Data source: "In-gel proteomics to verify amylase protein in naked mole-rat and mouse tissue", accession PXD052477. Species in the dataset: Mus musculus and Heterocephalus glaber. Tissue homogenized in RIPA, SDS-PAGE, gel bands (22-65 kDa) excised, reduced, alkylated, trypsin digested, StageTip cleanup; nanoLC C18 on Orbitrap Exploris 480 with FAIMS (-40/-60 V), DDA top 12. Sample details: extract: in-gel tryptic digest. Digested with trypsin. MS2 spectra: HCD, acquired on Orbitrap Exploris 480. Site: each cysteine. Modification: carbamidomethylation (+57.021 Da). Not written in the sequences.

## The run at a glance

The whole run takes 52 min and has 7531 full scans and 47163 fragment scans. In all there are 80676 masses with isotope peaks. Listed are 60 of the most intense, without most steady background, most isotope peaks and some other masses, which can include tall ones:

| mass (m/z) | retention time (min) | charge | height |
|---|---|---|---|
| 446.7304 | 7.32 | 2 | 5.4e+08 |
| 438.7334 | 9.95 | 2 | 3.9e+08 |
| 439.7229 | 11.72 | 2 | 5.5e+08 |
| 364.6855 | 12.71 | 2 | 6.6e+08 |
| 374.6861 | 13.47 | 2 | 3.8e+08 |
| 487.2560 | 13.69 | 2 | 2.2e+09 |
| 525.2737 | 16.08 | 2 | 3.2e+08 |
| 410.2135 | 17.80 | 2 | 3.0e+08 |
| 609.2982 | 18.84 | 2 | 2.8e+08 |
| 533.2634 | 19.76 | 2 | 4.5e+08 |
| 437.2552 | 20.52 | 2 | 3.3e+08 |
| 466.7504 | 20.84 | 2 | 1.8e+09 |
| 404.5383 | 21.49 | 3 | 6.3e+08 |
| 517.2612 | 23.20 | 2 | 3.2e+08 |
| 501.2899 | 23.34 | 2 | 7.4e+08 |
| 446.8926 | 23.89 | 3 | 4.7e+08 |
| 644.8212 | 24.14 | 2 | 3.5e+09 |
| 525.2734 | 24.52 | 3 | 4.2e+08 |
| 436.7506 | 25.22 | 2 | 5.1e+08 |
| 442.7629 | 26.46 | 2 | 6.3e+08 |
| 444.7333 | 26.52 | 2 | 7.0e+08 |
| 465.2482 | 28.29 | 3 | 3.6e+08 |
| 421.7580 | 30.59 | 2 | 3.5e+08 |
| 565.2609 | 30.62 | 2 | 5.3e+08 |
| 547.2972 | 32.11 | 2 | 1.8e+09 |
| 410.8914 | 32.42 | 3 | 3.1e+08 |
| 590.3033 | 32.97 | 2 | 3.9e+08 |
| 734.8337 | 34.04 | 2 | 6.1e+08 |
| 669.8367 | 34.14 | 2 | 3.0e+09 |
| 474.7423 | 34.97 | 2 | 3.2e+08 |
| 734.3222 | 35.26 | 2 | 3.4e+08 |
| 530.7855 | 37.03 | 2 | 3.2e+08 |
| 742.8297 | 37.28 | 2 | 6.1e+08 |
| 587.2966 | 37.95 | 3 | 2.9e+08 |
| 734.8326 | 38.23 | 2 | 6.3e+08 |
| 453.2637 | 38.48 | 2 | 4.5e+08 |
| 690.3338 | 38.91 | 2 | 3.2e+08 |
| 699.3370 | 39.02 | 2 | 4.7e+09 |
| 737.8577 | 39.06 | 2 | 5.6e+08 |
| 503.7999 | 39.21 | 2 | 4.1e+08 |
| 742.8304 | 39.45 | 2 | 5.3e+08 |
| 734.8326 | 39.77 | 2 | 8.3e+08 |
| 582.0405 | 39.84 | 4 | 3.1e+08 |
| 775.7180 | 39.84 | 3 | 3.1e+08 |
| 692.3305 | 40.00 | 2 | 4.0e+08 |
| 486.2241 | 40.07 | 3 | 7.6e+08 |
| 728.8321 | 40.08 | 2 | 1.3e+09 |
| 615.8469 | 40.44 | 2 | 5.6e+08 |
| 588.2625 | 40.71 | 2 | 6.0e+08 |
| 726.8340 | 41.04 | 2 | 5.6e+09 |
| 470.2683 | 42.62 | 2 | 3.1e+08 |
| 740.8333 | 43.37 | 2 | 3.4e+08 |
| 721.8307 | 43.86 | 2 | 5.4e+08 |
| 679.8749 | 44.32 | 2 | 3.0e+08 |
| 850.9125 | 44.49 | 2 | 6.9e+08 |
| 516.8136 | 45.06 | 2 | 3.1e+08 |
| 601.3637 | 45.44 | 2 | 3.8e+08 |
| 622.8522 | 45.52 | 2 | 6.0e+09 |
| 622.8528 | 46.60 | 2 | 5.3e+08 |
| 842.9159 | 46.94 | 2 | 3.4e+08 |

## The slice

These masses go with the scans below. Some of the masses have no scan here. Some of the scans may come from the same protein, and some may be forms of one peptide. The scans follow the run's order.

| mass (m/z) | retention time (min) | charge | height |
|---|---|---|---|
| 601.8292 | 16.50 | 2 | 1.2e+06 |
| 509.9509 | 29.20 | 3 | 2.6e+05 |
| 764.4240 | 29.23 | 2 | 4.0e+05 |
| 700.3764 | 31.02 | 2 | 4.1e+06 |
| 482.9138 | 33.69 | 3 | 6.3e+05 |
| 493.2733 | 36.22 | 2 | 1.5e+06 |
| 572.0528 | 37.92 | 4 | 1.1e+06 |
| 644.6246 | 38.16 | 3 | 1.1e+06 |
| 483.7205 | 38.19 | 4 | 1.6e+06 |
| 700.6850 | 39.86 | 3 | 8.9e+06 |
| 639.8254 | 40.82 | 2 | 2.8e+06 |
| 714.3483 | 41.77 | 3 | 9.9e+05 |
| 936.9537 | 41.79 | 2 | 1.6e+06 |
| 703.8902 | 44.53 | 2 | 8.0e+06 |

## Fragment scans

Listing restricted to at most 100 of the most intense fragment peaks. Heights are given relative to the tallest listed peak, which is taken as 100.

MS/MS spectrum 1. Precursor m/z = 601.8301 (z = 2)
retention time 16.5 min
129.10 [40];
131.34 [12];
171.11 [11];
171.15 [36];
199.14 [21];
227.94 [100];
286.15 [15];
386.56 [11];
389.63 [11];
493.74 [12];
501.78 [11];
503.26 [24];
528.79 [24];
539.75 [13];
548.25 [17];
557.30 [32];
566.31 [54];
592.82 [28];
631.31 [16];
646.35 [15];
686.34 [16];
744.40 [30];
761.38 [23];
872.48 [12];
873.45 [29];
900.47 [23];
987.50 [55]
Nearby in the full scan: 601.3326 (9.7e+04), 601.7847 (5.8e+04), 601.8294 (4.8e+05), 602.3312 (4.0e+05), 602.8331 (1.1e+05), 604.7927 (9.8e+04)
Annotated peaks: {"171.15": "a2", "199.14": "b2", "286.15": "y3-17", "528.79": "b9(2+)", "557.30": "b5", "592.82": "precursor-18(2+)", "646.35": "y6", "686.34": "b6", "761.38": "y7", "872.48": "a8", "900.47": "b8"}
ID: VVSRDETIRGA, firm

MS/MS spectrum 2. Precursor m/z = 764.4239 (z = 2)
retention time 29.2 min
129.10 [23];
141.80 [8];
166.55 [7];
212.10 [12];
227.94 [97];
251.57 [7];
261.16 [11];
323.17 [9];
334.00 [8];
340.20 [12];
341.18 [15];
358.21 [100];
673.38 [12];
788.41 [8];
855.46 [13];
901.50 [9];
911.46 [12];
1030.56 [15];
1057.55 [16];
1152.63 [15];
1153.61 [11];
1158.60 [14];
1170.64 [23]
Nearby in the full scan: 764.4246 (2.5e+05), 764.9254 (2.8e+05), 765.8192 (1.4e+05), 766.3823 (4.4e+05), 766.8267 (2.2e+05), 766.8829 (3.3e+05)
Annotated peaks: {"129.10": "y1-18", "212.10": "internal-PN", "261.16": "y2", "340.20": "y3-18", "341.18": "y3-17", "358.21": "y3", "788.41": "y7", "855.46": "b7", "901.50": "y8", "1057.55": "b9", "1152.63": "b10-18", "1153.61": "b10-17", "1158.60": "y10", "1170.64": "b10"}
ID: KLQQEIDTTLPNK, firm

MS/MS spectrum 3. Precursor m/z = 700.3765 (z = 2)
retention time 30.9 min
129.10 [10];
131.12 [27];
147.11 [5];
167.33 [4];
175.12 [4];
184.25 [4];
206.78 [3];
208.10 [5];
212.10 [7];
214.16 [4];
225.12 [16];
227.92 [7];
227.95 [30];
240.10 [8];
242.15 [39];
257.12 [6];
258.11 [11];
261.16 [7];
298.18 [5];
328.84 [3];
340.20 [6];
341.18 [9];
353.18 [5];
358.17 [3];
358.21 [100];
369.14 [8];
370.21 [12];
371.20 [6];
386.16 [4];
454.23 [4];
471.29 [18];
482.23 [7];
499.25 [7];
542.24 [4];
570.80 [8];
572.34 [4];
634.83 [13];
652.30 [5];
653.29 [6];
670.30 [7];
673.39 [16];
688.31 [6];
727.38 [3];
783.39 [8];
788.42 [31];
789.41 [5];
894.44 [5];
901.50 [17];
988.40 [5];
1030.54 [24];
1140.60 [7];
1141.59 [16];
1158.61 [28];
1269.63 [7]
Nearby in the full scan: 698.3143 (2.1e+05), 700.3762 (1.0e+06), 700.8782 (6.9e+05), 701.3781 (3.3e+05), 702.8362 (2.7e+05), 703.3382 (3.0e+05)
Against scan 2, the neutral mass is about 128.09 Da lighter. Shared peaks include scan 2's y2, y3, y7, y8 and y10.
Annotated peaks: {"129.10": "y1-18", "147.11": "y1", "212.10": "internal-PN", "214.16": "a2", "225.12": "b2-17", "240.10": "internal-QE-18", "242.15": "b2", "257.12": "internal-QQ", "258.11": "internal-QE", "261.16": "y2", "340.20": "y3-18", "341.18": "y3-17", "353.18": "b3-17", "358.21": "y3", "370.21": "b3", "386.16": "internal-QQE", "471.29": "y4", "482.23": "b4-17", "499.25": "b4", "570.80": "y10-18(2+)", "572.34": "y5", "634.83": "y11-18(2+)", "673.39": "y6", "788.42": "y7", "901.50": "y8", "1030.54": "y9", "1140.60": "y10-18", "1141.59": "y10-17", "1158.61": "y10", "1269.63": "y11-17"}
ID: LQQEIDTTLPNK, firm

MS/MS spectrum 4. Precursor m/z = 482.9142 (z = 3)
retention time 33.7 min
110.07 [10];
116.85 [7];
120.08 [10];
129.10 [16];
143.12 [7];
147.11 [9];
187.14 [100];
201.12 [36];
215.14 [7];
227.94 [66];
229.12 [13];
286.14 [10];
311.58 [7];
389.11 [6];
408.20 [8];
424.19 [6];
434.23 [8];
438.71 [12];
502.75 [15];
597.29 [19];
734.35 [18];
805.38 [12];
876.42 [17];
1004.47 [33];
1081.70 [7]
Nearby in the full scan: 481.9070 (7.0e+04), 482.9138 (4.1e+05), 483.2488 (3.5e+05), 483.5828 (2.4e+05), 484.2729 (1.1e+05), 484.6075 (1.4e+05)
Annotated peaks: {"110.07": "imm H", "129.10": "y1-18", "147.11": "y1", "187.14": "a2", "201.12": "internal-ID-28", "215.14": "b2", "229.12": "internal-ID", "286.14": "internal-DLG", "434.23": "y4", "438.71": "y8(2+)", "502.75": "y10(2+)", "597.29": "y5", "734.35": "y6", "805.38": "y7", "876.42": "y8", "1004.47": "y10"}
ID: TIDLGAAAHYTGEK, firm

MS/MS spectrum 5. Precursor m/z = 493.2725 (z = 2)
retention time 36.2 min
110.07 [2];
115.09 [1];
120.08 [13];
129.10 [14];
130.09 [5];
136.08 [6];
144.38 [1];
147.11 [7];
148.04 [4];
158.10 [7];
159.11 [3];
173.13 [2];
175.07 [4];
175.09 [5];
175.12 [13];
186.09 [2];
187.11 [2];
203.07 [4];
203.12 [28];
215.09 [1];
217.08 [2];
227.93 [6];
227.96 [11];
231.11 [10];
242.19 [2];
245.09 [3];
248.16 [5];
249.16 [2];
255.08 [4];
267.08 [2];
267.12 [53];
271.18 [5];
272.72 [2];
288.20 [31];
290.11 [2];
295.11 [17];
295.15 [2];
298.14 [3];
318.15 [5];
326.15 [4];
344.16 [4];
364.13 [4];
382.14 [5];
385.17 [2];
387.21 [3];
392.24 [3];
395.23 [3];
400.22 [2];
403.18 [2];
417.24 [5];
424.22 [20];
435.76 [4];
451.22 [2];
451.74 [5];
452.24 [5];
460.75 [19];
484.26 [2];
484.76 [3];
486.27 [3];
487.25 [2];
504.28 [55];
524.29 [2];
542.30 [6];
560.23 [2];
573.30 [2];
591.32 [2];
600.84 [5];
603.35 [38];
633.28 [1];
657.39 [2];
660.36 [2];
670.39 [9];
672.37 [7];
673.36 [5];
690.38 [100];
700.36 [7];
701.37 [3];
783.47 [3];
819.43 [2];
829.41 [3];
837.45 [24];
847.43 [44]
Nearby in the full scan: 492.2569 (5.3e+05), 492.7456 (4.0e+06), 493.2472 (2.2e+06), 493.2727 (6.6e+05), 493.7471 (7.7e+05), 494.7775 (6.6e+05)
Annotated peaks: {"120.08": "imm F", "129.10": "y1-18", "130.09": "y1-17", "147.11": "y1", "175.07": "a2", "203.07": "b2", "248.16": "y2", "298.14": "b3-18", "392.24": "y6(2+)", "395.23": "y3", "435.76": "y7(2+)", "484.26": "precursor-18(2+)", "484.76": "precursor-17(2+)", "524.29": "y4-18", "542.30": "y4", "573.30": "b5-18", "591.32": "b5", "670.39": "y5", "783.47": "y6"}
ID: DSLKFFTK, good
Likely interfering peptide: M(ox)FSVSELR, 2+, precursor 492.75. Ions: y1 175.12, y2 288.20, b2 295.11, b3 382.14, y3 417.24, y4 504.28, y5 603.35, y6 690.38, y7 837.45

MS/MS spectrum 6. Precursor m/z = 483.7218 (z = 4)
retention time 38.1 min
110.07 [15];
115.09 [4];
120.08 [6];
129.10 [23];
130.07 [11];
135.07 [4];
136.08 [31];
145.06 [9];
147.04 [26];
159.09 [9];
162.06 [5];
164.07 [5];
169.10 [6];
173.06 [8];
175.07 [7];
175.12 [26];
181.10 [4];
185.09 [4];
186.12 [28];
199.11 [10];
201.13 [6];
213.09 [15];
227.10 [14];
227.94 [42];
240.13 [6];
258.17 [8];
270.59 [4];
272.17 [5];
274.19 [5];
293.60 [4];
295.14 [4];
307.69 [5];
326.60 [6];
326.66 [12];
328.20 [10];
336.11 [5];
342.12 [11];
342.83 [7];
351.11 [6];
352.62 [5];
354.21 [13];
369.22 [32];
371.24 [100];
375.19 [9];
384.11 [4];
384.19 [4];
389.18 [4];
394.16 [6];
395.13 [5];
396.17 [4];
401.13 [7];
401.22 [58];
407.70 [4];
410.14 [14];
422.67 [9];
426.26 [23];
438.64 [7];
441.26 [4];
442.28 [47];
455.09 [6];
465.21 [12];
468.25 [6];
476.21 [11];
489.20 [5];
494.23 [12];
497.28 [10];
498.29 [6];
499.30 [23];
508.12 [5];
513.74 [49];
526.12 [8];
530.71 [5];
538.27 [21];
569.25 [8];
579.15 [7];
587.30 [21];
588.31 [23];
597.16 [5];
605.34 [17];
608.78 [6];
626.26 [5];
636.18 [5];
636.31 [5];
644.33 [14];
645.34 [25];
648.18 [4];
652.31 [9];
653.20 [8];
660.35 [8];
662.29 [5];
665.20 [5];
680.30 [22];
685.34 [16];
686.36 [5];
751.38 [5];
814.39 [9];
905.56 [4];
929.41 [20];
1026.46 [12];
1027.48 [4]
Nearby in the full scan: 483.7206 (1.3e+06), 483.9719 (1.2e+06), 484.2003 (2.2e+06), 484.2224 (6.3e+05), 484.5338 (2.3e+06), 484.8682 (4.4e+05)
Annotated peaks: {"110.07": "imm H", "120.08": "imm F", "136.08": "imm Y", "159.09": "imm W", "175.07": "a2", "175.12": "y1", "342.83": "y8(3+)", "384.19": "y3-17", "401.22": "y3", "407.70": "y6(2+)", "465.21": "y7(2+)", "476.21": "b4-18", "489.20": "internal-PDEF", "494.23": "b4", "513.74": "y8(2+)", "538.27": "y4", "569.25": "y9-18(2+)", "626.26": "internal-PDEFH", "652.31": "a5", "662.29": "b5-18", "680.30": "b5", "685.34": "y5", "814.39": "y6", "929.41": "y7", "1026.46": "y8"}
ID: DSKYWPEPDEFHPER, firm

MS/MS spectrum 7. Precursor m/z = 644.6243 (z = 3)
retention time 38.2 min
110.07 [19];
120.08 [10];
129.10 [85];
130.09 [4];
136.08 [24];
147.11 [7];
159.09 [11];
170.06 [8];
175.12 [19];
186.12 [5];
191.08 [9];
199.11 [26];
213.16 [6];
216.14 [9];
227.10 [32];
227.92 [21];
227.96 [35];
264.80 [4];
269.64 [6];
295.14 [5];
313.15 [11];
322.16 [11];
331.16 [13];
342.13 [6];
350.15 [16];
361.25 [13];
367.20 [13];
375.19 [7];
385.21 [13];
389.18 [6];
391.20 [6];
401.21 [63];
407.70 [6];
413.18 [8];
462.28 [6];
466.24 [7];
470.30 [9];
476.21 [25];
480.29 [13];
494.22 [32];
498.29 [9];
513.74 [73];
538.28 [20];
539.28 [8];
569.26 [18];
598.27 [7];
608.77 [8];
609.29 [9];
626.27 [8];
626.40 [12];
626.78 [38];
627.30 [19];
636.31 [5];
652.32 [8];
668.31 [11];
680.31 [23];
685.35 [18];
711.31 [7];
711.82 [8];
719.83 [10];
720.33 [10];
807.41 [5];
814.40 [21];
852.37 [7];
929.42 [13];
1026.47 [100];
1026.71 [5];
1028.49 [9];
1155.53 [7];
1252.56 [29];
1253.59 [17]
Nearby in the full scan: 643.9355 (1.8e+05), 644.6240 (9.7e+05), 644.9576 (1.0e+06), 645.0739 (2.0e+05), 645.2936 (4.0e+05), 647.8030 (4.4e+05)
Same neutral mass as scan 6, at another charge and at about the same time. Shared peaks include scan 6's y3, y4, y5, y6, y6(2+), y7, y8 and y8(2+).
Annotated peaks: {"110.07": "imm H", "120.08": "imm F", "136.08": "imm Y", "159.09": "imm W", "175.12": "y1", "199.11": "internal-PE-28", "216.14": "internal-SK", "227.10": "internal-PE", "269.64": "y4(2+)", "313.15": "b3-18", "322.16": "internal-YW-28", "331.16": "b3", "342.13": "internal-EPD", "350.15": "internal-YW", "389.18": "b6(2+)", "401.21": "y3", "407.70": "y6(2+)", "413.18": "internal-WPE", "476.21": "b4-18", "494.22": "b4", "513.74": "y8(2+)", "538.28": "y4", "569.26": "y9-18(2+)", "626.78": "y10(2+)", "652.32": "a5", "668.31": "y5-17", "680.31": "b5", "685.35": "y5", "711.31": "y11-17(2+)", "719.83": "y11(2+)", "720.33": "y11(2+) iso1", "814.40": "y6", "929.42": "y7", "1026.47": "y8", "1155.53": "y9", "1252.56": "y10"}
ID: DSKYWPEPDEFHPER, firm

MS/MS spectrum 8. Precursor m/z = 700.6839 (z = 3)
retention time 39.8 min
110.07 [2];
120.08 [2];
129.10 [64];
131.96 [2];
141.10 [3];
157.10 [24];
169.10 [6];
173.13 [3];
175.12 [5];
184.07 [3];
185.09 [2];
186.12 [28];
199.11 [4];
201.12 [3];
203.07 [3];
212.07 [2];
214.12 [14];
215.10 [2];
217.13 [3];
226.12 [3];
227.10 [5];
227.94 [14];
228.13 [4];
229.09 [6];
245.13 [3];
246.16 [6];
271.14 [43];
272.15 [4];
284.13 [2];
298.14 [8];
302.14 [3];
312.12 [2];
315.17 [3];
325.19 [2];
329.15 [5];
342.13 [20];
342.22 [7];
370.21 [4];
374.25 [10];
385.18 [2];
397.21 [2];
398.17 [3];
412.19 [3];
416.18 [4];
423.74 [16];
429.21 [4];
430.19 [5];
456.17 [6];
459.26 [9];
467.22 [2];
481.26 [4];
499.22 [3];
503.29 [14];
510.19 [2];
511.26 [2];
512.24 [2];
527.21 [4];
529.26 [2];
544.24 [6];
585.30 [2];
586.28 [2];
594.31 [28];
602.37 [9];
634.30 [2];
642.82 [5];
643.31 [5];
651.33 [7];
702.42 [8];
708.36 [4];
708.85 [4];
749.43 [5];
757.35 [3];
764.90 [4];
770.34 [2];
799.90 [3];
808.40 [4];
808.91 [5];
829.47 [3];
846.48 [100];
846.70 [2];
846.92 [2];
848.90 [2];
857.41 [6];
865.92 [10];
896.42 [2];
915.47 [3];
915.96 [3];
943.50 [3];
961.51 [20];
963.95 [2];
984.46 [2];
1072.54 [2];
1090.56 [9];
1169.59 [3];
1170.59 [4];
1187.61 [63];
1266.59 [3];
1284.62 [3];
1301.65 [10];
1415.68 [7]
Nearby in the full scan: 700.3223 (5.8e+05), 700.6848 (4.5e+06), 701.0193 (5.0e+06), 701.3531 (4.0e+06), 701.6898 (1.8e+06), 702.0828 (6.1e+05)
Annotated peaks: {"120.08": "imm F", "129.10": "a2", "157.10": "b2", "173.13": "internal-SL-28", "175.12": "y1", "186.12": "internal-VN-28", "199.11": "internal-PE-28", "201.12": "internal-SL", "203.07": "internal-DS", "214.12": "internal-VN", "215.10": "internal-VD", "217.13": "internal-PF-28", "227.10": "internal-PE", "228.13": "internal-LN", "229.09": "internal-NN", "245.13": "internal-PF", "246.16": "y2", "271.14": "b3", "302.14": "internal-VDS", "315.17": "internal-SLN", "329.15": "internal-NVD", "342.13": "internal-PED", "342.22": "a4", "370.21": "b4", "374.25": "y3", "416.18": "internal-NVDS", "423.74": "y7(2+)", "429.21": "internal-SLNN", "430.19": "internal-DSLN", "456.17": "internal-NPED", "467.22": "b5-18", "481.26": "y8(2+)", "503.29": "y4", "585.30": "y10-18(2+)", "594.31": "y10(2+)", "602.37": "y5", "642.82": "y11-17(2+)", "643.31": "y11-17(2+) iso1", "651.33": "y11(2+)", "708.36": "y12(2+)", "749.43": "y6", "764.90": "y13(2+)", "799.90": "y14-17(2+)", "808.40": "y14(2+)", "829.47": "y7-17", "846.48": "y7", "857.41": "y15-17(2+)", "865.92": "y15(2+)", "896.42": "b9-17", "943.50": "y8-18", "961.51": "y8", "963.95": "y17-17(2+)", "1072.54": "y9-18", "1090.56": "y9", "1169.59": "y10-18", "1170.59": "y10-17", "1187.61": "y10", "1284.62": "y11-17", "1301.65": "y11", "1415.68": "y12"}
ID: GVNVDSLNNPEDPFVEKAR, firm

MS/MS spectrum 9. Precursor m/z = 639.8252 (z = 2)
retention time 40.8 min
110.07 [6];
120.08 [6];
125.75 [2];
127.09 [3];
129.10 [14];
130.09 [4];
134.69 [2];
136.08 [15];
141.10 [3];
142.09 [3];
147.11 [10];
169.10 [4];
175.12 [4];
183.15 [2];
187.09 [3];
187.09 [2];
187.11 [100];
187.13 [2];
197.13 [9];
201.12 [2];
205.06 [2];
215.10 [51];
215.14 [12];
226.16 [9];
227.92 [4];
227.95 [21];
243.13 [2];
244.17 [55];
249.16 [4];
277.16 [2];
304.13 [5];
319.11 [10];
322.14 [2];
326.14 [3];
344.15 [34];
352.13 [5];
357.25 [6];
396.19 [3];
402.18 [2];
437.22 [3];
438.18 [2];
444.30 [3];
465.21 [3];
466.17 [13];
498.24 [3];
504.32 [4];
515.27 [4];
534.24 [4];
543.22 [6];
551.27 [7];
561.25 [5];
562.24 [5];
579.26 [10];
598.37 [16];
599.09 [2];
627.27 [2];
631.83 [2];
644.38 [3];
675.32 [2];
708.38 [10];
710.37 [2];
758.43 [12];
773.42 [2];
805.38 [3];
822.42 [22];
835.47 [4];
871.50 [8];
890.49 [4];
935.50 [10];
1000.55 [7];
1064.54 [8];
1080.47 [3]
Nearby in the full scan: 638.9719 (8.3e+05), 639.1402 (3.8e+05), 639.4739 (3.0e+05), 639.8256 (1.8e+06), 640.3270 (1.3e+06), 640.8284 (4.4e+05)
Annotated peaks: {"120.08": "imm F", "129.10": "y1-18", "130.09": "y1-17", "147.11": "y1", "187.11": "a2", "205.06": "internal-GM(ox)", "215.10": "b2", "215.14": "internal-EI-28", "226.16": "y2-18", "243.13": "internal-EI", "244.17": "y2", "319.11": "internal-NGM(ox)", "326.14": "b3-18", "344.15": "b3", "352.13": "internal-GM(ox)F", "357.25": "y3", "465.21": "internal-GM(ox)FI", "466.17": "internal-NGM(ox)F", "504.32": "y4", "708.38": "y6", "822.42": "y7", "935.50": "y8", "1000.55": "y9-64", "1064.54": "y9"}
ID: DVEINGM(ox)FIPK, firm

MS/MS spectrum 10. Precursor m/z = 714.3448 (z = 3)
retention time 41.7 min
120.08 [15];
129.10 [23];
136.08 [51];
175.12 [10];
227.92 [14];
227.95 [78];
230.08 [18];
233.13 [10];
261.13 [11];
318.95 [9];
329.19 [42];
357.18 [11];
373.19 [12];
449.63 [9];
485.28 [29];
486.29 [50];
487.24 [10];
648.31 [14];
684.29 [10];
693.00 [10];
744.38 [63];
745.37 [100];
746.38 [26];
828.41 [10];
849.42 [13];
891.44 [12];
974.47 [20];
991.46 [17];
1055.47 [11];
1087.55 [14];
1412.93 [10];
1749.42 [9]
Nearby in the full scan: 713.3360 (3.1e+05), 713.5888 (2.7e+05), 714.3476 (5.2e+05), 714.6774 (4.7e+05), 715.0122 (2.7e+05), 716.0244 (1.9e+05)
Annotated peaks: {"120.08": "imm F", "136.08": "imm Y", "175.12": "y1", "233.13": "internal-PY-28", "261.13": "internal-PY", "329.19": "y3", "357.18": "b6(2+)", "373.19": "y7(2+)", "487.24": "b8(2+)", "648.31": "y6", "745.37": "y7", "828.41": "y14(2+)", "849.42": "b14(2+)", "1055.47": "y9"}
ID: NKENINPYIYM(ox)PFGN(deam)GPR, firm

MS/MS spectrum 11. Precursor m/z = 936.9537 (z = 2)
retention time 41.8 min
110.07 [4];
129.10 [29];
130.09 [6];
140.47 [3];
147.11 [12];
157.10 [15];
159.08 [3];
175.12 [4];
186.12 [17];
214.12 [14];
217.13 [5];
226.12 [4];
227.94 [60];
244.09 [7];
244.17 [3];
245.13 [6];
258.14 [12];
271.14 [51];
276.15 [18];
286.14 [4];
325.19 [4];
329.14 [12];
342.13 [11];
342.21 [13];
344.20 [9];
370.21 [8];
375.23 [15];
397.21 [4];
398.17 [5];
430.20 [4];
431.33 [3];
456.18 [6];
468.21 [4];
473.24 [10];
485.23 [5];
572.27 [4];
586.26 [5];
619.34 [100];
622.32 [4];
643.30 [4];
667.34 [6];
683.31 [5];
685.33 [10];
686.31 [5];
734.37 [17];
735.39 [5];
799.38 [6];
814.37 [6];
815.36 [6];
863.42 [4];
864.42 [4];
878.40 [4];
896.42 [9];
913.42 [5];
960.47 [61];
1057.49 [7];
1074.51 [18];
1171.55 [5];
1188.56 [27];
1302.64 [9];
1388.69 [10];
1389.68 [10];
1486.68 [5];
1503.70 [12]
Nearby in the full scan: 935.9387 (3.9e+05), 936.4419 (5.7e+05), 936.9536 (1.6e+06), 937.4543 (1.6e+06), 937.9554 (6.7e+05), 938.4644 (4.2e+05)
Against scan 8, the neutral mass is about 227.14 Da lighter. Recurring here: that scan's b2, b3 and b4. Shifted by that mass: that scan's y3 to 147.11 (y1 here), y4 to 276.15 (y2 here), y5 to 375.23 (y3 here), y7 to 619.34 (y5 here), y8 to 734.37 (y6 here).
Annotated peaks: {"129.10": "a2", "130.09": "y1-17", "147.11": "y1", "157.10": "b2", "186.12": "internal-VN-28", "214.12": "internal-VN", "217.13": "internal-PF-28", "245.13": "internal-PF", "258.14": "y2-18", "271.14": "b3", "276.15": "y2", "329.14": "internal-NVD", "342.13": "internal-PED", "342.21": "a4", "344.20": "internal-PFV", "370.21": "b4", "375.23": "y3", "456.18": "internal-NPED", "468.21": "b5-17", "473.24": "internal-PFVE", "485.23": "b5", "572.27": "b6", "586.26": "y10-17(2+)", "619.34": "y5", "667.34": "b7-18", "686.31": "y12-17(2+)", "734.37": "y6", "863.42": "y7", "896.42": "b9-17", "960.47": "y8", "1057.49": "y9-17", "1074.51": "y9", "1171.55": "y10-17", "1188.56": "y10", "1388.69": "y12", "1486.68": "y13-17", "1503.70": "y13"}
ID: GVNVDSLNNPEDPFVEK, firm

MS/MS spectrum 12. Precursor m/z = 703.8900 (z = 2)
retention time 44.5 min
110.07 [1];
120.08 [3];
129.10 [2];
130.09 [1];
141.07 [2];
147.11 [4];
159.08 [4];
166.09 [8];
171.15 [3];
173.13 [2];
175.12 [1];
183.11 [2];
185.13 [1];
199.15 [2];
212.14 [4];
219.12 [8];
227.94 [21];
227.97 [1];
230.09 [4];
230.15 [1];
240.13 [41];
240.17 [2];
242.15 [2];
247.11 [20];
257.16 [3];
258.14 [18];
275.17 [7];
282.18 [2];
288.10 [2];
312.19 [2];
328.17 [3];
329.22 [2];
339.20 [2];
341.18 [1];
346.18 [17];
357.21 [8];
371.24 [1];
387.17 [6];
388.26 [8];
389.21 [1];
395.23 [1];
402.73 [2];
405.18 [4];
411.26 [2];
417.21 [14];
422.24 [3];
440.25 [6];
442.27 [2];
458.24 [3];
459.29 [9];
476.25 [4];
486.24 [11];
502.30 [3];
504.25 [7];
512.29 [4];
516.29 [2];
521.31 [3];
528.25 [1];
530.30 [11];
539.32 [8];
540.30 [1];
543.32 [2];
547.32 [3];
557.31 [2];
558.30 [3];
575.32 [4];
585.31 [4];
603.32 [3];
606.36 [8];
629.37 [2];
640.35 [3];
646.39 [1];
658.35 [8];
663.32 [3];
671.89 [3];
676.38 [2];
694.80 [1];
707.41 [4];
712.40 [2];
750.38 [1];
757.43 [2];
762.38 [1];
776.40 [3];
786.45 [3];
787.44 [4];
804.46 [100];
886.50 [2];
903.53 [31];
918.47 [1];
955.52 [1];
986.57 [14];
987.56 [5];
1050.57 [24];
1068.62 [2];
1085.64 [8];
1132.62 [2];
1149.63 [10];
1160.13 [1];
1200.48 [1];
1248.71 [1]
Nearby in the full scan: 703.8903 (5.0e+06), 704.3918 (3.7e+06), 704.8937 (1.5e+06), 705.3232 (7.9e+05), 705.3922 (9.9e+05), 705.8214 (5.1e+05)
Annotated peaks: {"120.08": "imm F", "129.10": "y1-18", "130.09": "y1-17", "141.07": "b2-18", "147.11": "y1", "159.08": "b2", "171.15": "internal-VV-28", "185.13": "internal-AL", "199.15": "internal-VV", "219.12": "internal-VM(ox)-28", "230.15": "a3", "240.13": "b3-18", "242.15": "internal-LQ", "247.11": "internal-VM(ox)", "257.16": "y2-18", "258.14": "b3", "275.17": "y2", "329.22": "a4", "339.20": "b4-18", "346.18": "internal-VVM(ox)", "357.21": "b4", "388.26": "y3", "402.73": "y7(2+)", "417.21": "internal-PTFA", "440.25": "b5-64", "459.29": "y4", "476.25": "a5", "486.24": "b5-18", "504.25": "b5", "530.30": "internal-PTFAL", "539.32": "b6-64", "543.32": "y10-64(2+)", "575.32": "y10(2+)", "585.31": "b6-18", "603.32": "b6", "606.36": "y5", "658.35": "internal-PTFALQ", "671.89": "precursor-64(2+)", "707.41": "y6", "786.45": "y7-18", "787.44": "y7-17", "804.46": "y7", "886.50": "y8-17", "903.53": "y8", "955.52": "b10-64", "986.57": "y9-64", "1050.57": "y9", "1068.62": "b11-64", "1085.64": "y10-64", "1132.62": "b11", "1149.63": "y10", "1248.71": "y11"}
ID: GTVVM(ox)VPTFALQK, firm

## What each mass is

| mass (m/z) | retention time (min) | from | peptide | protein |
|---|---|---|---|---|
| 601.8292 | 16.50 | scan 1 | VVSRDETIRGA | CYP3A4 |
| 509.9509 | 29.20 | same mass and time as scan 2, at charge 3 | KLQQEIDTTLPNK | CYP3A4 |
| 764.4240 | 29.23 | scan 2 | KLQQEIDTTLPNK | CYP3A4 |
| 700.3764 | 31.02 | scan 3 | LQQEIDTTLPNK | CYP3A4 |
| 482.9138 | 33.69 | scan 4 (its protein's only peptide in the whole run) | TIDLGAAAHYTGEK | CLINT1 (rests on one peptide) |
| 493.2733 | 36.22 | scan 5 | DSLKFFTK | CYP3A4 |
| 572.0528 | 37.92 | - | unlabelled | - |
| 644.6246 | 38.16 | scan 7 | DSKYWPEPDEFHPER | CYP3A4 |
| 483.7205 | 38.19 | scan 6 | DSKYWPEPDEFHPER | CYP3A4 |
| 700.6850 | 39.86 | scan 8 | GVNVDSLNNPEDPFVEKAR | CYP3A4 |
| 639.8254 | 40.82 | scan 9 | DVEINGM(ox)FIPK | CYP3A4 |
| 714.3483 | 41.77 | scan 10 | NKENINPYIYM(ox)PFGN(deam)GPR | CYP3A4 |
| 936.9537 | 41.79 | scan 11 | GVNVDSLNNPEDPFVEK | CYP3A4 (or a close relative) |
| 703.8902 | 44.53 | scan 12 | GTVVM(ox)VPTFALQK | CYP3A4 |

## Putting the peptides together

- Scans 1, 2, 3, 5, 6, 7, 8, 9, 10, 11 and 12: 10 peptides of Cytochrome P450 3A (CYP3A4, A0A0P6IZE3, Heterocephalus glaber). These scans cover residues 190-208, 244-251, 330-342, 380-418, 423-440 and 493-503 of its 503 residues. 1 of the peptides could also come from a close relative.